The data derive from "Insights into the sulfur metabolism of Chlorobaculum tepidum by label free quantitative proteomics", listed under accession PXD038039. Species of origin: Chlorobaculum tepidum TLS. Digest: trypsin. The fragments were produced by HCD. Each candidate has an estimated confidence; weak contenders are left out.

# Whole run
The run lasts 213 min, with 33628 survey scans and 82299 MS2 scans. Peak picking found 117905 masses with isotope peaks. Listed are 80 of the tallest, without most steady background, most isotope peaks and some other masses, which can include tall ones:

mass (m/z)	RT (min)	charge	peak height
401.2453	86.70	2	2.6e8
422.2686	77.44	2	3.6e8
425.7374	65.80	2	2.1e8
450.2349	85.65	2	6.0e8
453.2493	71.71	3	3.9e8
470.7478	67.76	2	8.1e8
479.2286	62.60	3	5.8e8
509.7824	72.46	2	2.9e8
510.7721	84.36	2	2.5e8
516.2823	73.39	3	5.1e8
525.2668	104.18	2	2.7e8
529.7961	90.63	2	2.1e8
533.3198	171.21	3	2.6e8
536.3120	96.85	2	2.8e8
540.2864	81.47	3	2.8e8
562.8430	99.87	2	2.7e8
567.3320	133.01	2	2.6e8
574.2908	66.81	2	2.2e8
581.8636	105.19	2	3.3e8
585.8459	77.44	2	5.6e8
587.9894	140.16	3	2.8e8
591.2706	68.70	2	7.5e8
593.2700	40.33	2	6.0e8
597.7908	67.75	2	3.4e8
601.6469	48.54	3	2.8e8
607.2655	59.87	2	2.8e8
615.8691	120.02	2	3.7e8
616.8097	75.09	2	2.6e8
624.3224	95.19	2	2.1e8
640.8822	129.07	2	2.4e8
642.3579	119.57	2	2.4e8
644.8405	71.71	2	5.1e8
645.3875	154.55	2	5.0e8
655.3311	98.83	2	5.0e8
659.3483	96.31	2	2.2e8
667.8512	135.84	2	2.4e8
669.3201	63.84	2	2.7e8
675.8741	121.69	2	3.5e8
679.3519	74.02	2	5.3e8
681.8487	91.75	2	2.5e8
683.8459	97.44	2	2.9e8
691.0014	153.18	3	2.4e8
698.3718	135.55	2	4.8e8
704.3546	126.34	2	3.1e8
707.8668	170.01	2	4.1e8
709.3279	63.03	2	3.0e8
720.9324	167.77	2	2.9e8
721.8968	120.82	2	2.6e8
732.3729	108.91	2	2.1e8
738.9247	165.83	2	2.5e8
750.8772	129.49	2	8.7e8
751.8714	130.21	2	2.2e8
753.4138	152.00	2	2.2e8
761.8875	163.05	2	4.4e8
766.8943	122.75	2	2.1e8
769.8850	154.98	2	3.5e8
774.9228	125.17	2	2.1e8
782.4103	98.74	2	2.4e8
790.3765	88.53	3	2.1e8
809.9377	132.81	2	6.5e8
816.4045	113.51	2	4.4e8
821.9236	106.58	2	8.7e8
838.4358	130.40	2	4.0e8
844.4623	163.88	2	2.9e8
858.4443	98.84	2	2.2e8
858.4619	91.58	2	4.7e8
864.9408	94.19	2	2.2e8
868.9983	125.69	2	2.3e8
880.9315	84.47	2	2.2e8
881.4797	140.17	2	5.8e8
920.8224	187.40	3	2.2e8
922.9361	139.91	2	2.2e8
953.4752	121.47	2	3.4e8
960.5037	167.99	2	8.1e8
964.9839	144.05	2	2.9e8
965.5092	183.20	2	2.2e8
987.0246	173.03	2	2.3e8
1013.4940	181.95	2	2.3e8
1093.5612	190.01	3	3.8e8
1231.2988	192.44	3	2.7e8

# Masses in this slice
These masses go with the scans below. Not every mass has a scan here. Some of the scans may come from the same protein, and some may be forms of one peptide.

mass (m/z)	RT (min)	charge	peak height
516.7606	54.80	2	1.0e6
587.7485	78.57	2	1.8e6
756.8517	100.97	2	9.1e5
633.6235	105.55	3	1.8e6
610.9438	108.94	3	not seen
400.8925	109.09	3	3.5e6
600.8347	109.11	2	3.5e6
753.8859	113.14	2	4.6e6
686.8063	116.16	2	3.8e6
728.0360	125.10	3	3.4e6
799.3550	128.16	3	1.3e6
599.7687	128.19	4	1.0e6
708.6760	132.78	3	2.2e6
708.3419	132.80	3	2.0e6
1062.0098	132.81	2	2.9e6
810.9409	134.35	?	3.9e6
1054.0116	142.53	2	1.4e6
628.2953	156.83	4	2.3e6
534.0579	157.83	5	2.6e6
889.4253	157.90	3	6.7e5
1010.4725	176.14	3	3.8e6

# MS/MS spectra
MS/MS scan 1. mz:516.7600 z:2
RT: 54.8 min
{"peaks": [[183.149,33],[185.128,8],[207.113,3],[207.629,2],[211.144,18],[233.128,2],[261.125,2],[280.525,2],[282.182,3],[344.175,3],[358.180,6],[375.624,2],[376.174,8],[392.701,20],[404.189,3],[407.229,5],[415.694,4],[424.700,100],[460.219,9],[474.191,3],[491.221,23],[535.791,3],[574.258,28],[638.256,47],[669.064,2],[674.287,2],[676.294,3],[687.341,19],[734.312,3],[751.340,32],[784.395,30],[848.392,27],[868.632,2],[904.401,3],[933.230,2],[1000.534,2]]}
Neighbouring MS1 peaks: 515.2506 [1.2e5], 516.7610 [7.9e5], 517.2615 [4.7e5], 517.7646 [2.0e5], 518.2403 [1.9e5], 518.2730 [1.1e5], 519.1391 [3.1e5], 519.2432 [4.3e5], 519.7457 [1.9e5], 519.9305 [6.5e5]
Ions assigned: {"404.19": "y3", "491.22": "y4", "638.26": "y5", "751.34": "y6", "376.17": "y6++", "848.39": "y7", "424.70": "y7++", "460.22": "y8++", "185.13": "b2", "282.18": "b3", "474.19": "y4-NH3", "574.26": "y5-CH4SO", "687.34": "y6-CH4SO", "734.31": "y6-NH3", "344.18": "y6-CH4SO++", "784.40": "y7-CH4SO", "392.70": "y7-CH4SO++", "415.69": "y7-H2O++", "183.15": "int PL-CO", "211.14": "int PL", "261.13": "int LM(ox)", "358.18": "int PLM(ox)"}
Peptide candidates:
#1 LAPLM(ox)SNDR 0.99
Source protein: Maltokinase (treS, Q8KAR7)

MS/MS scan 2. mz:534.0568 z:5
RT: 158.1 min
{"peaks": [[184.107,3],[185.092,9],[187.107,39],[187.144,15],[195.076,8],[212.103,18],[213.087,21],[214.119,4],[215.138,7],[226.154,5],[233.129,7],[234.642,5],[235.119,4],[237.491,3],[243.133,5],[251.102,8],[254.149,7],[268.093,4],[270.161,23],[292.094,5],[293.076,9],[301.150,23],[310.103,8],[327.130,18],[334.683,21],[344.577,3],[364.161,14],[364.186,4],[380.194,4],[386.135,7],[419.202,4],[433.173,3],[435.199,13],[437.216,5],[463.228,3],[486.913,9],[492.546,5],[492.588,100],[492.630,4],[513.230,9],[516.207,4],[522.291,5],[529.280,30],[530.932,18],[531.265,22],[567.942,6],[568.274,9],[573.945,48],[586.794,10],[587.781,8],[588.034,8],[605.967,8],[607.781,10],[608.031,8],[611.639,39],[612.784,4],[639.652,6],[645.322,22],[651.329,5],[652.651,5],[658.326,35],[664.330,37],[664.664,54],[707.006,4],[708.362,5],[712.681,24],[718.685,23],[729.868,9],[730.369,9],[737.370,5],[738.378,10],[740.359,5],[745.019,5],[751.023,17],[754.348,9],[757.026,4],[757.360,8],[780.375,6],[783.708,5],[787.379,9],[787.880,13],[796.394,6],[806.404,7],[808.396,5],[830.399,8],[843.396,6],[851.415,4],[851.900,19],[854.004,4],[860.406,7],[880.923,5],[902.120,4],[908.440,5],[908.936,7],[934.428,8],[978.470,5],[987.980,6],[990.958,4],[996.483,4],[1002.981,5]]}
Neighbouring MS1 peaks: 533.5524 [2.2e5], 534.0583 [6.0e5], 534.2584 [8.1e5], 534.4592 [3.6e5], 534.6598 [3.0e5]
Ions assigned: {"234.64": "y3++", "270.16": "y4++", "334.68": "y5++", "529.28": "y8++", "586.79": "y9++", "738.38": "y11++", "492.59": "y11+++", "530.93": "y12+++", "860.41": "y13++", "573.95": "y13+++", "611.64": "y14+++", "645.32": "y15+++", "664.33": "y16+++", "718.69": "y17+++", "757.03": "y18+++", "187.11": "b2", "301.15": "b3", "513.23": "b5", "522.29": "y4-NH3", "651.33": "y5-NH3", "780.38": "y6-NH3", "729.87": "y11-NH3++", "787.38": "y12-NH3++", "851.42": "y13-H2O++", "851.90": "y13-NH3++", "908.44": "y14-NH3++", "380.19": "b4-H2O", "990.96": "b17-H2O++", "184.11": "int NP-CO", "185.09": "int PD-CO", "187.14": "int TI-CO", "212.10": "int NP", "213.09": "int PD", "214.12": "int VN", "215.14": "int TI", "243.13": "int IE", "327.13": "int NPD", "419.20": "int DFR", "433.17": "int PDYG", "531.27": "y12+++ 13C", "664.66": "y16+++ 13C", "730.37": "y11-NH3++ 13C", "757.36": "y18+++ 13C", "787.88": "y12-NH3++ 13C", "908.94": "y14-NH3++ 13C"}
Peptide candidates:
#1 SVNPDYGTIEDFRDFLEEAHRR 0.99
Source protein: Maltokinase (treS, Q8KAR7)

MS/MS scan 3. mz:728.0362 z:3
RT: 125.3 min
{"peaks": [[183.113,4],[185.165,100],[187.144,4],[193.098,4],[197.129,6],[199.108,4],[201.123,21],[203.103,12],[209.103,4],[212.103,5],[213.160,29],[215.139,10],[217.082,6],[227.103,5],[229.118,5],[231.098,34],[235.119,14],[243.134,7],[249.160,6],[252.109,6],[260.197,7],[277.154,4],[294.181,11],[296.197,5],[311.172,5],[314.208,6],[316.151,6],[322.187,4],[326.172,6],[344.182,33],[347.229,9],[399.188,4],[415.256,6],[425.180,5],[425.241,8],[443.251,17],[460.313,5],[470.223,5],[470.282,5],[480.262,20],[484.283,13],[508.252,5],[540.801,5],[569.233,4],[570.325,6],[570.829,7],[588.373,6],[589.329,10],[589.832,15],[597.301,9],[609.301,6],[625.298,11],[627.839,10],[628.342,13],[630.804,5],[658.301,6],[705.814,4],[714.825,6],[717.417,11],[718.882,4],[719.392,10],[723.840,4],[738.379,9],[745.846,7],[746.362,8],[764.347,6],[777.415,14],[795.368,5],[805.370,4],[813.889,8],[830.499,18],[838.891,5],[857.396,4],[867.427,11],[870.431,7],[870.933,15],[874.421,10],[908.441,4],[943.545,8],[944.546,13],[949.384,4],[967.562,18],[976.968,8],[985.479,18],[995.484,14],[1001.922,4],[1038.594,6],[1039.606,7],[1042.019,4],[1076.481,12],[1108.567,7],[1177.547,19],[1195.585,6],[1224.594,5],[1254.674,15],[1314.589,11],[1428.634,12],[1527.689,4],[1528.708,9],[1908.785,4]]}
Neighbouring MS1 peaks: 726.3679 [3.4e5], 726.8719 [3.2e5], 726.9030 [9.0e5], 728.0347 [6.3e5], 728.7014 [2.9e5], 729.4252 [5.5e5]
Ions assigned: {"294.18": "y2", "480.26": "y3", "609.30": "y4", "746.36": "y5", "874.42": "y6", "1076.48": "y8", "1314.59": "y10", "1428.63": "y11", "714.83": "y11++", "1527.69": "y12", "764.35": "y12++", "813.89": "y13++", "870.43": "y14++", "985.48": "y16++", "1042.02": "y17++", "213.16": "b2", "314.21": "b3", "443.25": "b4", "718.88": "b13++", "277.15": "y2-NH3", "857.40": "y6-NH3", "705.81": "y11-H2O++", "805.37": "y13-NH3++", "976.97": "y16-NH3++", "296.20": "b3-H2O", "425.24": "b4-H2O", "185.17": "a2", "415.26": "a4", "326.17": "int ITE-H2O", "344.18": "int ITE"}
Peptide candidates:
#1 VITELVVNHTSDQHEWFK 0.99
Source protein: Maltokinase (treS, Q8KAR7)

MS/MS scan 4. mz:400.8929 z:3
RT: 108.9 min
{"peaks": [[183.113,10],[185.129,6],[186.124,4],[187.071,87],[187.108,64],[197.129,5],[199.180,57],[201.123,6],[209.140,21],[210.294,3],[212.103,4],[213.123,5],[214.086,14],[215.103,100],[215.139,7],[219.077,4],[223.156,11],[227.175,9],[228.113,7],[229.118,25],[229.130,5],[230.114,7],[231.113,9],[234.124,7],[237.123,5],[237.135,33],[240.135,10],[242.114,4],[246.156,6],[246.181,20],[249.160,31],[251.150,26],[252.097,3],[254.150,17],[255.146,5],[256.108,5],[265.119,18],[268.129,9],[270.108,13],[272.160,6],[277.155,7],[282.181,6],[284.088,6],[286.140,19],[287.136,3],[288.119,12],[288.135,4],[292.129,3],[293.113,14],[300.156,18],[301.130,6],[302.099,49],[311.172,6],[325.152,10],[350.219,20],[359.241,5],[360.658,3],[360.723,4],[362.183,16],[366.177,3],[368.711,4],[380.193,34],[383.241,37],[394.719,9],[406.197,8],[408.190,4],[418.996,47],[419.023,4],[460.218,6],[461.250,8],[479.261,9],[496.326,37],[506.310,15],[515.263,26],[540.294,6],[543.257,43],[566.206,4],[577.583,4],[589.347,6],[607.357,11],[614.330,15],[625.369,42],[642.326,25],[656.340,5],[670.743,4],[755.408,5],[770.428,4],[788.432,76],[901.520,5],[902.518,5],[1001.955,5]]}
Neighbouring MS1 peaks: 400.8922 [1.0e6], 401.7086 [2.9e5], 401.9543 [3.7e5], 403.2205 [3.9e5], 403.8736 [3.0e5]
Ions assigned: {"246.18": "y2", "383.24": "y3", "496.33": "y4", "625.37": "y5", "788.43": "y6", "394.72": "y6++", "901.52": "y7", "187.07": "b2", "300.16": "b3", "607.36": "y5-H2O", "770.43": "y6-H2O", "272.16": "a3", "350.22": "int LHV", "362.18": "int ELH-H2O", "380.19": "int ELH", "406.20": "int IYE", "479.26": "int ELHV", "543.26": "int YELH", "902.52": "y7 13C"}
Peptide candidates:
#1 DAIIYELHVK 0.99
Source protein: Maltokinase (treS, Q8KAR7)

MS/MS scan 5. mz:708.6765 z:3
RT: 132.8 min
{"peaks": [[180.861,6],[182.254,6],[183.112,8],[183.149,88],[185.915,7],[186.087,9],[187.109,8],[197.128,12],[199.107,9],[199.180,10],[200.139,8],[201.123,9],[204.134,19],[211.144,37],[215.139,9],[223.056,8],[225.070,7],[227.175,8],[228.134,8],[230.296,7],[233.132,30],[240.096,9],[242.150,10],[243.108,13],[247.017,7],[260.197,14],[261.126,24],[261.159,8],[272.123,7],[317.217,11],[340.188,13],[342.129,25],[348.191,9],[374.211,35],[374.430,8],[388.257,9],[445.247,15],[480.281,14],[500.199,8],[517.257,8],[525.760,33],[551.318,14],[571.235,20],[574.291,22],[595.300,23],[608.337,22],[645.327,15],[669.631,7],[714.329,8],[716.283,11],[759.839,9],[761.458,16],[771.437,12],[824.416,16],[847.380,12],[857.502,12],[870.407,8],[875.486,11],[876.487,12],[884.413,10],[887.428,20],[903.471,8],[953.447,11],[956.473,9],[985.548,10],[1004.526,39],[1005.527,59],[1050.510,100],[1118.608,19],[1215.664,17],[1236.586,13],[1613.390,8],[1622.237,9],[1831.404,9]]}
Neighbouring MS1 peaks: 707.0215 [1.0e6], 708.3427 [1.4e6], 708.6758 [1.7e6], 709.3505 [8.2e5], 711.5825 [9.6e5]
Ions assigned: {"204.13": "y2", "317.22": "y3", "480.28": "y4", "551.32": "y5", "824.42": "y8", "953.45": "y9", "1050.51": "y10", "525.76": "y10++", "1236.59": "y11", "261.13": "b2", "374.21": "b3", "445.25": "b4", "574.29": "b5", "645.33": "b6", "887.43": "b8", "187.11": "y2-NH3", "197.13": "b2-CH4SO", "870.41": "b8-NH3", "233.13": "a2", "272.12": "int AEA", "342.13": "int PED", "348.19": "int AYL", "500.20": "int PEDSA", "571.24": "int PEDSAA"}
Peptide candidates:
#1 M(ox)LLAEANQWPEDSAAYLGK selected as M+1 0.99
Source protein: Maltokinase (treS, Q8KAR7)

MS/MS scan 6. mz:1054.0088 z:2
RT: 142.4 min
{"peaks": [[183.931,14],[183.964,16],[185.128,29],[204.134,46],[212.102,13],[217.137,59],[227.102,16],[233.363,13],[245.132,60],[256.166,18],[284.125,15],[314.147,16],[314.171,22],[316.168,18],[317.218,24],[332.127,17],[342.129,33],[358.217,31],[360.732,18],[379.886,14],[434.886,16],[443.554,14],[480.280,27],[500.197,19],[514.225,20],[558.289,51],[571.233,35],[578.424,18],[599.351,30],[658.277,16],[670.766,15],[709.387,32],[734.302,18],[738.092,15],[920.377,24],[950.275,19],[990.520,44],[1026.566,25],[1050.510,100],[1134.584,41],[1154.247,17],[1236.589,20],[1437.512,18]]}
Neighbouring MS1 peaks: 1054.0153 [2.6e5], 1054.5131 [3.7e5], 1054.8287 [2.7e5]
Ions assigned: {"204.13": "y2", "317.22": "y3", "480.28": "y4", "709.39": "y7", "1050.51": "y10", "1236.59": "y11", "245.13": "b2", "358.22": "b3", "217.14": "a2", "185.13": "int LA", "227.10": "int PE", "314.15": "int ANQ", "314.17": "int LAE", "342.13": "int PED", "500.20": "int PEDSA", "571.23": "int PEDSAA"}
Peptide candidates:
#1 MLLAEANQWPEDSAAYLGK 0.99
Source protein: Maltokinase (treS, Q8KAR7)

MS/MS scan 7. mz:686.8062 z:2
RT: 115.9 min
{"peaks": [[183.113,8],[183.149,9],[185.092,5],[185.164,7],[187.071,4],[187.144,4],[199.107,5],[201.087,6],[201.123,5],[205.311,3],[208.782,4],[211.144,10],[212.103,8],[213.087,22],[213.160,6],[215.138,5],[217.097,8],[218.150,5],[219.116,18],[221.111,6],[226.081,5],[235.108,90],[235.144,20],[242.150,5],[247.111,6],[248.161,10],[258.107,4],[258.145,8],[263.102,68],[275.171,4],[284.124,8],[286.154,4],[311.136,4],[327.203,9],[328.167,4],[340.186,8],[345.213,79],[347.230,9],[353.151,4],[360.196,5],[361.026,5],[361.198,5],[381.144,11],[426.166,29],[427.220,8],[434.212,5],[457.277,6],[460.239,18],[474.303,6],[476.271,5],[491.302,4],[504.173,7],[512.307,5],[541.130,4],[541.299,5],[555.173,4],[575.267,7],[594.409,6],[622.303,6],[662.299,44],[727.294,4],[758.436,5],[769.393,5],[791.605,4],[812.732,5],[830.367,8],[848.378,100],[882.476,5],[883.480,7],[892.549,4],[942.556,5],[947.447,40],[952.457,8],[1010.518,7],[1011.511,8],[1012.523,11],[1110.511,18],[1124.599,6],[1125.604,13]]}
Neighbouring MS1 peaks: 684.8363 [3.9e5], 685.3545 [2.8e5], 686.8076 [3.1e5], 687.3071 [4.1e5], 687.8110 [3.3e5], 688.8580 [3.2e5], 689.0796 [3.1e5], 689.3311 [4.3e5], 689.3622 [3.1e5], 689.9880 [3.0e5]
Ions assigned: {"248.16": "y2", "345.21": "y3", "460.24": "y4", "575.27": "y5", "662.30": "y6", "848.38": "y7", "947.45": "y8", "1110.51": "y9", "263.10": "b2", "426.17": "b3", "327.20": "y3-H2O", "830.37": "y7-H2O", "235.11": "a2", "185.09": "int DP-CO", "199.11": "int PT", "213.09": "int DP", "286.15": "int VW", "311.14": "int FY", "504.17": "int WSDD"}
Peptide candidates:
#1 DFYVWSDDPTK 0.99
Source protein: Maltokinase (treS, Q8KAR7)

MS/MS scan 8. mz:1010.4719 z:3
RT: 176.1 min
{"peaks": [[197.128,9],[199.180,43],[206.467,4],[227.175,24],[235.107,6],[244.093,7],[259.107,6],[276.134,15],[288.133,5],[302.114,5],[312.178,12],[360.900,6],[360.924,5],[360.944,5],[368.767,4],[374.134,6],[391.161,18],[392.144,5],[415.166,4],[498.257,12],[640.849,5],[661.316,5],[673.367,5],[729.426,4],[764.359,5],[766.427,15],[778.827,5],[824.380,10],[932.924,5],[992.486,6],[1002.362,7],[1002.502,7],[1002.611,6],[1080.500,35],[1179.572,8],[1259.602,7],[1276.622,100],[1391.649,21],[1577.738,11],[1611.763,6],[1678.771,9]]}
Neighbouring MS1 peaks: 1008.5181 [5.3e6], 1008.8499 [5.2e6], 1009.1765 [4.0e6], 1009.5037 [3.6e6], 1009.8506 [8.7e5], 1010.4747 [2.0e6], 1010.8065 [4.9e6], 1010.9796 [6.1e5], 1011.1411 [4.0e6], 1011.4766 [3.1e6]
Ions assigned: {"312.18": "y2", "498.26": "y3", "661.32": "y4", "824.38": "y5", "1080.50": "y8", "1179.57": "y9", "1276.62": "y10", "1391.65": "y11", "1577.74": "y12", "1678.77": "y13", "932.92": "y14++", "227.18": "b2", "1259.60": "y10-NH3", "199.18": "a2", "197.13": "int PV", "244.09": "int QD", "276.13": "int FQ", "288.13": "int WT", "302.11": "int WD", "374.13": "int DFE-H2O", "391.16": "int FQD", "392.14": "int DFE"}
Peptide candidates:
#1 IIFQDFEASNWTWDPVAGQYYWHR 0.99
Source protein: Maltokinase (treS, Q8KAR7)

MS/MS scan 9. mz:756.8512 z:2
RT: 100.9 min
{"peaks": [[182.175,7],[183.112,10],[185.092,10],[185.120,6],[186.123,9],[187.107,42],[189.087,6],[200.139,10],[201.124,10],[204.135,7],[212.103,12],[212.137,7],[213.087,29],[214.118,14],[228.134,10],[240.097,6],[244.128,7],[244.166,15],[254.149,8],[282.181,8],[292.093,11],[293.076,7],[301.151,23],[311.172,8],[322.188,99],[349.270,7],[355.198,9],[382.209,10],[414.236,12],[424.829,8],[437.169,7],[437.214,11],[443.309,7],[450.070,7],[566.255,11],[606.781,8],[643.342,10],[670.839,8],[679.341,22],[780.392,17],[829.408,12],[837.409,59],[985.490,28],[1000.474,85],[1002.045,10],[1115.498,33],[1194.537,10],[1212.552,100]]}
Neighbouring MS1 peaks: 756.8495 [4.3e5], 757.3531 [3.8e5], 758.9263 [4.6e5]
Ions assigned: {"322.19": "y2", "437.21": "y3", "566.26": "y4", "679.34": "y5", "780.39": "y6", "837.41": "y7", "1000.47": "y8", "1115.50": "y9", "1212.55": "y10", "606.78": "y10++", "187.11": "b2", "301.15": "b3", "1194.54": "y10-H2O", "185.09": "int PD-CO", "186.12": "int VN-CO", "212.10": "int NP", "213.09": "int PD", "214.12": "int VN", "311.17": "int VNP", "437.17": "int DYGT"}
Peptide candidates:
#1 SVNPDYGTIEDFR 0.99
Source protein: Maltokinase (treS, Q8KAR7)
Probably co-isolated: ISVNIGVGEAAQEPK [z=2] - b2 201.12, y2 244.17, b4 414.24, y6 643.34, y8 829.41, y10 985.49

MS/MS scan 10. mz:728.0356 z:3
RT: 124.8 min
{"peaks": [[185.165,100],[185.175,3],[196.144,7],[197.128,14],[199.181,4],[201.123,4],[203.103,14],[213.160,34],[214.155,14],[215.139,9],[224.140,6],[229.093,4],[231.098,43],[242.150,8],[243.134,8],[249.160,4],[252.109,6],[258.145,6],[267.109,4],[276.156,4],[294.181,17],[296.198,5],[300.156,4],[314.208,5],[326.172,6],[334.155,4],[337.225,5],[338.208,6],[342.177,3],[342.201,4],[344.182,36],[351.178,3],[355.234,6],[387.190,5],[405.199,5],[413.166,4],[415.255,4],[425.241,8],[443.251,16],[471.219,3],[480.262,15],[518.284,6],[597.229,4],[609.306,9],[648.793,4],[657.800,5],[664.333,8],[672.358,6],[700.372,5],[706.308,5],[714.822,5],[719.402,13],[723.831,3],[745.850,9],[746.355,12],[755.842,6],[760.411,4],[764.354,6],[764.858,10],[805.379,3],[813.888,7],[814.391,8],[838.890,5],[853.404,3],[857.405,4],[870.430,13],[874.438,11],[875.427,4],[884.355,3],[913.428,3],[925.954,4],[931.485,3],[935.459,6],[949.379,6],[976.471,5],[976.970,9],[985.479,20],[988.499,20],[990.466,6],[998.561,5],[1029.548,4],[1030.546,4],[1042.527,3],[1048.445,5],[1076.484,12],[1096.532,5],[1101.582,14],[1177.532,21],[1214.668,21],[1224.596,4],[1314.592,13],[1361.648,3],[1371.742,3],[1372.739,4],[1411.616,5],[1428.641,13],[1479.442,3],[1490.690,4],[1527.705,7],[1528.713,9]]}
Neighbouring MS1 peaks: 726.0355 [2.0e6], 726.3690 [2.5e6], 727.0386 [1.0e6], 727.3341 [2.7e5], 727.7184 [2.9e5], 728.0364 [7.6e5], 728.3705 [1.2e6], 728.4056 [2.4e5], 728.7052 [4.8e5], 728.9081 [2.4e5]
Same precursor as scan 3. Shared peaks include that scan's y10, y11, y11++, y12, y12++, y13++, y14++ and y16++.
Ions assigned: {"294.18": "y2", "480.26": "y3", "609.31": "y4", "1076.48": "y8", "1177.53": "y9", "1314.59": "y10", "657.80": "y10++", "1428.64": "y11", "714.82": "y11++", "1527.71": "y12", "764.35": "y12++", "813.89": "y13++", "870.43": "y14++", "985.48": "y16++", "213.16": "b2", "314.21": "b3", "443.25": "b4", "857.41": "y6-NH3", "648.79": "y10-H2O++", "1411.62": "y11-NH3", "706.31": "y11-NH3++", "755.84": "y12-NH3++", "805.38": "y13-NH3++", "925.95": "y15-H2O++", "976.47": "y16-H2O++", "976.97": "y16-NH3++", "296.20": "b3-H2O", "425.24": "b4-H2O", "185.17": "a2", "415.26": "a4", "197.13": "int IT-H2O", "203.10": "int TE-CO", "215.14": "int IT", "231.10": "int TE", "243.13": "int EL", "252.11": "int NH", "267.11": "int HE", "326.17": "int ITE-H2O", "334.16": "int WF", "342.20": "int ELV", "344.18": "int ITE", "351.18": "int VNH", "764.86": "y12++ 13C", "814.39": "y13++ 13C", "1528.71": "y12 13C"}
Peptide candidates:
#1 VITELVVNHTSDQHEWFK 0.99
Source protein: Maltokinase (treS, Q8KAR7)
Probably co-isolated: QLLINNLEIEEK [z=2] - b2 242.15, y2 276.16, b3 355.23, y3 405.20, y4 518.28, y6 760.41, y8 988.50, y9 1101.58, y10 1214.67

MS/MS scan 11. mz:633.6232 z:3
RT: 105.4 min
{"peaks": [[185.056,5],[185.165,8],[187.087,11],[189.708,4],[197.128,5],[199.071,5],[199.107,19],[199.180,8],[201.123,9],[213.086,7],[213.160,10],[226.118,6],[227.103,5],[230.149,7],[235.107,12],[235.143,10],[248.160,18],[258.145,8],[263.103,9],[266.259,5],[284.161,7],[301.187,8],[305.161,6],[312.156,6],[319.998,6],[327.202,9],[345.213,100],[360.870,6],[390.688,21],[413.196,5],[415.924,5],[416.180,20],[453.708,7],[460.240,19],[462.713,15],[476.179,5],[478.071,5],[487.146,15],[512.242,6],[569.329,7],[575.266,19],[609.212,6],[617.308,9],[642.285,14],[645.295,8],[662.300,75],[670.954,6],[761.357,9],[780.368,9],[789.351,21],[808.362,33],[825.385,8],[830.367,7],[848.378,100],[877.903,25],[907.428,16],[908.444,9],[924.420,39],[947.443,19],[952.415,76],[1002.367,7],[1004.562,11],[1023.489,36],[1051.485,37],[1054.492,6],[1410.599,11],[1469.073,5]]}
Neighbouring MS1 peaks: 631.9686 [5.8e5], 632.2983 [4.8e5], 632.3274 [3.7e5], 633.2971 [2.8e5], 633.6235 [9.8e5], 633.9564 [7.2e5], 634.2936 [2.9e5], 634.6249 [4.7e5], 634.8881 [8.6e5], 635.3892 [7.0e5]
Relative to scan 7, the neutral mass is about 526.25 Da heavier. Recurring here: that scan's y2, y3, y4, y5, y6, y7 and y8. Moved by the same mass: scan 7's b2 to 789.35 (b7 here), b3 to 952.42 (b8 here).
Ions assigned: {"248.16": "y2", "345.21": "y3", "460.24": "y4", "575.27": "y5", "662.30": "y6", "848.38": "y7", "947.44": "y8", "877.90": "y14++", "642.29": "b6", "789.35": "b7", "952.42": "b8", "1051.49": "b9", "230.15": "y2-H2O", "327.20": "y3-H2O", "830.37": "y7-H2O", "416.18": "y7-NH3++", "761.36": "a7", "924.42": "a8", "1023.49": "a9", "199.11": "int PT", "213.09": "int DP", "227.10": "int PE", "235.11": "int DF-CO", "263.10": "int DF", "645.30": "int PERDF", "808.36": "int PERDFY"}
Peptide candidates:
#1 GSPERDFYVWSDDPTK 0.99
Source protein: Maltokinase (treS, Q8KAR7)

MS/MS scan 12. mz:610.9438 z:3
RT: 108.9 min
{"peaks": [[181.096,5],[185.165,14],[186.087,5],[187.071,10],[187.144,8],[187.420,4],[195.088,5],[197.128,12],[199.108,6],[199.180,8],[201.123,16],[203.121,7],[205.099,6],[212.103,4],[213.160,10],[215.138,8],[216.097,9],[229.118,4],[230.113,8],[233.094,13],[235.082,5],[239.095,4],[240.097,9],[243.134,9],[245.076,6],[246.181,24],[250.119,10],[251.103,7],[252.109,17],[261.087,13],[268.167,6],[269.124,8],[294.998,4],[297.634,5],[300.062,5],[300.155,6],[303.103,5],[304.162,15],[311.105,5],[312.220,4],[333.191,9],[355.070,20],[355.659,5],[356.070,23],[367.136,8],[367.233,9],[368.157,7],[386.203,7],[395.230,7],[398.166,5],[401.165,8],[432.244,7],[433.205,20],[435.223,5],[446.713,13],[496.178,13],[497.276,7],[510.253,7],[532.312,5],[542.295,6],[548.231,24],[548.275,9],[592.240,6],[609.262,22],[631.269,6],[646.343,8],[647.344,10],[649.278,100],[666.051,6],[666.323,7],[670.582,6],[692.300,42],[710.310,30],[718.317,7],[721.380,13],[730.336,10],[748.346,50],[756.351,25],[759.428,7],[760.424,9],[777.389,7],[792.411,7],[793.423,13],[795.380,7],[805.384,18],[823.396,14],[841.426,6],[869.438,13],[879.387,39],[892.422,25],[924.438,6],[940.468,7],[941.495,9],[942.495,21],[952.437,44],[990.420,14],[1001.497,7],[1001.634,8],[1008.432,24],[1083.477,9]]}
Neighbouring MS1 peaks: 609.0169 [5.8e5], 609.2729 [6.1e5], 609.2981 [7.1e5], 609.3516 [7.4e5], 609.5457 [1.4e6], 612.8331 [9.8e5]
Ions assigned: {"304.16": "y2", "433.21": "y3", "548.23": "y4", "649.28": "y5", "748.35": "y6", "879.39": "y7", "1008.43": "y8", "252.11": "b2", "367.14": "b3", "496.18": "b4", "609.26": "b5", "710.31": "b6", "355.66": "b6++", "823.40": "b7", "952.44": "b8", "1083.48": "b9", "631.27": "y5-H2O", "730.34": "y6-H2O", "990.42": "y8-H2O", "235.08": "b2-NH3", "592.24": "b5-NH3", "692.30": "b6-H2O", "805.38": "b7-H2O", "924.44": "a8", "187.14": "int LT-CO", "197.13": "int LT-H2O", "201.12": "int VT", "215.14": "int LT", "243.13": "int EL", "245.08": "int DE"}
Peptide candidates:
#1 NHDELTLEMVTDEER 0.99
Source protein: Maltokinase (treS, Q8KAR7)

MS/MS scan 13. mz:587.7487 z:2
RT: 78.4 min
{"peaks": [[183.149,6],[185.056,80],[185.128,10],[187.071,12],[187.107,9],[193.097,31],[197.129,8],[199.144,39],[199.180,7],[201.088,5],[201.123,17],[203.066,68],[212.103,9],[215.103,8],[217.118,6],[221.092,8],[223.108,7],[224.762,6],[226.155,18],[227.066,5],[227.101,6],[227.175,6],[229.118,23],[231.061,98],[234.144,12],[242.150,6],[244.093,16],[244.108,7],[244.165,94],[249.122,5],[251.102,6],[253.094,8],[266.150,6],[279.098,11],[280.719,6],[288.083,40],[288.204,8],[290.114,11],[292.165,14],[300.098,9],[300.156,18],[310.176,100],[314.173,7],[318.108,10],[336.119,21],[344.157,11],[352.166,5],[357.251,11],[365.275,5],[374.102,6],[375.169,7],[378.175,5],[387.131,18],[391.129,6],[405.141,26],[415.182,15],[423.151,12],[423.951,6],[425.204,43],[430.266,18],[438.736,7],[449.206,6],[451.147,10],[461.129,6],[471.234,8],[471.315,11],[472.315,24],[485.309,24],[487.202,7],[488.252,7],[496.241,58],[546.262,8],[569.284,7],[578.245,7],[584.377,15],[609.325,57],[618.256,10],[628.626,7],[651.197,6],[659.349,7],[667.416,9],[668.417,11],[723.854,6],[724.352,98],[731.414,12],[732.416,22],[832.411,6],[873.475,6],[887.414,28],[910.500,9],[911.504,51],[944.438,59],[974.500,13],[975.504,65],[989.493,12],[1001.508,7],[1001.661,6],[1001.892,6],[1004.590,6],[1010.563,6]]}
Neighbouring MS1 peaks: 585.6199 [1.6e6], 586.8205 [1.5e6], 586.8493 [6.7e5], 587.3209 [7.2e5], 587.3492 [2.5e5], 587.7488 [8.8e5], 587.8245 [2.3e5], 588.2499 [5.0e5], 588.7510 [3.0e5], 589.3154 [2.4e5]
Ions assigned: {"310.18": "y2", "425.20": "y3", "496.24": "y4", "609.33": "y5", "724.35": "y6", "887.41": "y7", "944.44": "y8", "231.06": "b2", "288.08": "b3", "451.15": "b4", "292.17": "y2-H2O", "203.07": "a2", "423.15": "a4", "300.16": "int DIA", "336.12": "int DGY", "415.18": "int DIAD", "449.21": "int GYDI"}
Peptide candidates:
#1 DDGYDIADYK 0.99
Source protein: Maltokinase (treS, Q8KAR7)
Probably co-isolated: VVDQM(ox)VGALPK [z=2] - b2 199.14, y2 244.17, b3 314.17, y3 357.25, y5 485.31, y6 584.38, y7 731.41, y9 974.50

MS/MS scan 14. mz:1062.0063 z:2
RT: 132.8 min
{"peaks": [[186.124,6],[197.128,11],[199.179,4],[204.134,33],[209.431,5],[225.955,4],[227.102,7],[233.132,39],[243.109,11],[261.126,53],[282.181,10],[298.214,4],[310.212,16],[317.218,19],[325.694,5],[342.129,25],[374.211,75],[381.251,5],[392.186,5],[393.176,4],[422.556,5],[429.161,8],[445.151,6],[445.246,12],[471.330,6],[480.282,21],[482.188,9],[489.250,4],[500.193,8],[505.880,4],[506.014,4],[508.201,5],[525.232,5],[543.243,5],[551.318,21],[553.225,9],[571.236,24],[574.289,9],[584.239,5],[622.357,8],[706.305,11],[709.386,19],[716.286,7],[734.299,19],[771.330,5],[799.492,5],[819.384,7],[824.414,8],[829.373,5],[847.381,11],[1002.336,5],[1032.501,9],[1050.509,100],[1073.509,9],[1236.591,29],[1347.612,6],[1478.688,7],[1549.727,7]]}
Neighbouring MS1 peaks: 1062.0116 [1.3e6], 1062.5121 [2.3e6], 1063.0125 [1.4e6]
Compared with scan 6, the neutral mass is about 15.99 Da heavier. The peaks in common include scan 6's y2, y3, y4, y7, y10 and y11. Moved by the same mass: scan 6's b2 to 261.13, b3 to 374.21.
Ions assigned: {"204.13": "y2", "317.22": "y3", "480.28": "y4", "551.32": "y5", "622.36": "y6", "709.39": "y7", "824.41": "y8", "1050.51": "y10", "1236.59": "y11", "1478.69": "y13", "1549.73": "y14", "261.13": "b2", "374.21": "b3", "445.25": "b4", "574.29": "b5", "1073.51": "b9", "186.12": "y2-H2O", "1032.50": "y10-H2O", "1347.61": "y12-NH3", "197.13": "b2-CH4SO", "310.21": "b3-CH4SO", "381.25": "b4-CH4SO", "233.13": "a2", "227.10": "int PE", "243.11": "int NQ", "298.21": "int LLA", "342.13": "int PED", "393.18": "int SAAY", "429.16": "int PEDS", "571.24": "int PEDSAA"}
Peptide candidates:
#1 M(ox)LLAEANQWPEDSAAYLGK 0.99
Source protein: Maltokinase (treS, Q8KAR7)

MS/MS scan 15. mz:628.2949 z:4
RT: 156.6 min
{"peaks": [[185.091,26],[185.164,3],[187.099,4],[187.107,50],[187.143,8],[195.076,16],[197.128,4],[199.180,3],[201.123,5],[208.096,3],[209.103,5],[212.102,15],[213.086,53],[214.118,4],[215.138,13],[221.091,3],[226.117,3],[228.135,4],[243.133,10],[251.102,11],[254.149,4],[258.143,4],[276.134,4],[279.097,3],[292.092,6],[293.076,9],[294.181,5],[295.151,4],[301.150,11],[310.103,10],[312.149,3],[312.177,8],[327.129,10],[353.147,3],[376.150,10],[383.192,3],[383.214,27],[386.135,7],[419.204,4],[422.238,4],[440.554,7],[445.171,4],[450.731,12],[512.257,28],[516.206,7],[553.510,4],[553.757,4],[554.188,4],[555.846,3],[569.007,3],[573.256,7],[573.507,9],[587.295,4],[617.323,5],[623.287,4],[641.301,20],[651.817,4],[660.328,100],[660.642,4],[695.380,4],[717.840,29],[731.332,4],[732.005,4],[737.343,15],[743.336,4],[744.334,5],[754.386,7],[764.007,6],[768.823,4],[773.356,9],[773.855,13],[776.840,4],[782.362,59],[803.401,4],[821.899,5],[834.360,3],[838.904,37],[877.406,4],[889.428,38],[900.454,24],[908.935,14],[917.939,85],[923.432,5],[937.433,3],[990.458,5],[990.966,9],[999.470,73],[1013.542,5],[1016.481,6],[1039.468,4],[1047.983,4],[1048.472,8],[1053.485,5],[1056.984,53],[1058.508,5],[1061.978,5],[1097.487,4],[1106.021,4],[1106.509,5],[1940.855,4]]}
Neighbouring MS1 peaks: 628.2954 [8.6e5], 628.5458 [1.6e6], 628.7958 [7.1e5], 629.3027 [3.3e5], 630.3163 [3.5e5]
Compared with scan 2, the neutral mass is about 156.10 Da lighter. Shared peaks include scan 2's b2 and b3. Moved by the same mass, divided by the ion's charge: that scan's y11++ to 660.33 (y10++ here), y11+++ to 440.55 (y10+++ here), y13++ to 782.36 (y12++ here).
Ions assigned: {"312.18": "y2", "383.21": "y3", "512.26": "y4", "641.30": "y5", "754.39": "y6", "1016.48": "y8", "660.33": "y10++", "440.55": "y10+++", "717.84": "y11++", "782.36": "y12++", "838.90": "y13++", "889.43": "y14++", "917.94": "y15++", "999.47": "y16++", "1056.98": "y17++", "737.34": "y18+++", "187.11": "b2", "301.15": "b3", "834.36": "b8", "295.15": "y2-NH3", "623.29": "y5-H2O", "312.15": "y5-H2O++", "651.82": "y10-NH3++", "773.36": "y12-H2O++", "773.86": "y12-NH3++", "908.94": "y15-H2O++", "990.46": "y16-H2O++", "1047.98": "y17-H2O++", "1048.47": "y17-NH3++", "185.09": "int PD-CO", "187.14": "int TI-CO", "197.13": "int TI-H2O", "209.10": "int AH", "212.10": "int NP", "213.09": "int PD", "214.12": "int VN", "215.14": "int TI", "221.09": "int YG", "243.13": "int IE", "251.10": "int DY-CO", "279.10": "int DY", "327.13": "int NPD", "376.15": "int PDY", "419.20": "int DFR", "990.97": "y16-H2O++ 13C"}
Peptide candidates:
#1 SVNPDYGTIEDFRDFLEEAHR 0.99
Source protein: Maltokinase (treS, Q8KAR7)

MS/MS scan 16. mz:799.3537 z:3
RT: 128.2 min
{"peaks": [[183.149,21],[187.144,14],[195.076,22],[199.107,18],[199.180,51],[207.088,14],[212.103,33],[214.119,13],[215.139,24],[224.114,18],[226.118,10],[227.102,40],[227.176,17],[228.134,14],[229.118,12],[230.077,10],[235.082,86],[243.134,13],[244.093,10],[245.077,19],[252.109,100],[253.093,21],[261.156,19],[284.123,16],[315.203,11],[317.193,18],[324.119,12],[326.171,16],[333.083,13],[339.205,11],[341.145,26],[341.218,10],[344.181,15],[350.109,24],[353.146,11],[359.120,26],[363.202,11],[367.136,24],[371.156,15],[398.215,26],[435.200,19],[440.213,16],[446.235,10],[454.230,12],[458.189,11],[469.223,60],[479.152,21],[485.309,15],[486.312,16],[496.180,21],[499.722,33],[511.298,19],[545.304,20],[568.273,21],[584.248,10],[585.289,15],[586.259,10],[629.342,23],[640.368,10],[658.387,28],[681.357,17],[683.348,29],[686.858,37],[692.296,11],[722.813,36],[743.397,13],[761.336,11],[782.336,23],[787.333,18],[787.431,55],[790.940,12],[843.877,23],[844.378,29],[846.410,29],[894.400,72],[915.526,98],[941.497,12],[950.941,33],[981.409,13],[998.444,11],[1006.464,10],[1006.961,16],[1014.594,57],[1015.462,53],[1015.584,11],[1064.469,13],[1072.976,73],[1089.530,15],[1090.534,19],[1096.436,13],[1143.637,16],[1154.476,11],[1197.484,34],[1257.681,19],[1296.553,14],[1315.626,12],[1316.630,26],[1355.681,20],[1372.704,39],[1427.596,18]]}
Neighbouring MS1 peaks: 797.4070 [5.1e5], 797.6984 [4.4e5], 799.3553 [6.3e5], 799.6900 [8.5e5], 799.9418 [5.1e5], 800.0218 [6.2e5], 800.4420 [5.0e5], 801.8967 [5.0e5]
Relative to scan 12, this peptide measures about 565.23 Da heavier. Recurring here: that scan's b2, b3 and b4. Shifted by that mass: that scan's y3 to 998.44 (y7 here).
Ions assigned: {"469.22": "y3", "584.25": "y4", "435.20": "y6++", "998.44": "y7", "499.72": "y7++", "722.81": "y11++", "787.33": "y12++", "843.88": "y13++", "894.40": "y14++", "950.94": "y15++", "1015.46": "y16++", "1072.98": "y17++", "761.34": "y18+++", "252.11": "b2", "367.14": "b3", "496.18": "b4", "981.41": "y7-NH3", "1096.44": "y8-NH3", "1197.48": "y9-NH3", "1296.55": "y10-NH3", "1427.60": "y11-NH3", "1006.46": "y16-H2O++", "1064.47": "y17-NH3++", "235.08": "b2-NH3", "350.11": "b3-NH3", "479.15": "b4-NH3", "692.30": "b6-H2O", "224.11": "a2", "326.17": "int ELT-H2O", "344.18": "int ELT", "844.38": "y13++ 13C", "1006.96": "y16-H2O++ 13C"}
Peptide candidates:
#1 NHDELTLEMVTDEERDYMR 0.99
Source protein: Maltokinase (treS, Q8KAR7)
Probably co-isolated: LIDNEVKEIVEAAR [z=2] - b2 227.18, y3 317.19, y4 446.24, y5 545.30, b5 585.29, y6 658.39, y7 787.43, y8 915.53, b8 941.50, y9 1014.59, y10 1143.64, y11 1257.68, y12 1372.70

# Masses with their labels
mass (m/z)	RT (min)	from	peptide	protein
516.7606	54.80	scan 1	LAPLM(ox)SNDR	treS
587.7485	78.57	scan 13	DDGYDIADYK	treS
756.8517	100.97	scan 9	SVNPDYGTIEDFR	treS
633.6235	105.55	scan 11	GSPERDFYVWSDDPTK	treS
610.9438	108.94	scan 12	NHDELTLEMVTDEER	treS
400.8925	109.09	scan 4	DAIIYELHVK	treS
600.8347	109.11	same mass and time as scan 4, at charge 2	DAIIYELHVK	treS
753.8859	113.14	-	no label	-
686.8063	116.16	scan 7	DFYVWSDDPTK	treS
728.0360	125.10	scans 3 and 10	VITELVVNHTSDQHEWFK	treS
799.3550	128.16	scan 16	NHDELTLEMVTDEERDYMR	treS
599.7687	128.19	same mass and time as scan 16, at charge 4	NHDELTLEMVTDEERDYMR	treS
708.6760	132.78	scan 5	M(ox)LLAEANQWPEDSAAYLGK selected as M+1	treS
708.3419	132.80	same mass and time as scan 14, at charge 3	M(ox)LLAEANQWPEDSAAYLGK	treS
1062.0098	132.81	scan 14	M(ox)LLAEANQWPEDSAAYLGK	treS
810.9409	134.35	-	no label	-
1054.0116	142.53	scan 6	MLLAEANQWPEDSAAYLGK	treS
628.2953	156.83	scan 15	SVNPDYGTIEDFRDFLEEAHR	treS
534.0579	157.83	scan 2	SVNPDYGTIEDFRDFLEEAHRR	treS
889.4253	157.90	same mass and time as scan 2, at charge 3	SVNPDYGTIEDFRDFLEEAHRR	treS
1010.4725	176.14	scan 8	IIFQDFEASNWTWDPVAGQYYWHR	treS

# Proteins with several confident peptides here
- Scans 1, 2, 3, 4, 5, 6, 7, 8, 9, 10, 11, 12, 13, 14, 15 and 16: 13 peptides of Maltokinase (treS, Q8KAR7). These scans cover residues 19-28, 71-102, 106-123, 131-146, 152-175, 250-268, 318-336 and 355-363 of its 1108 residues.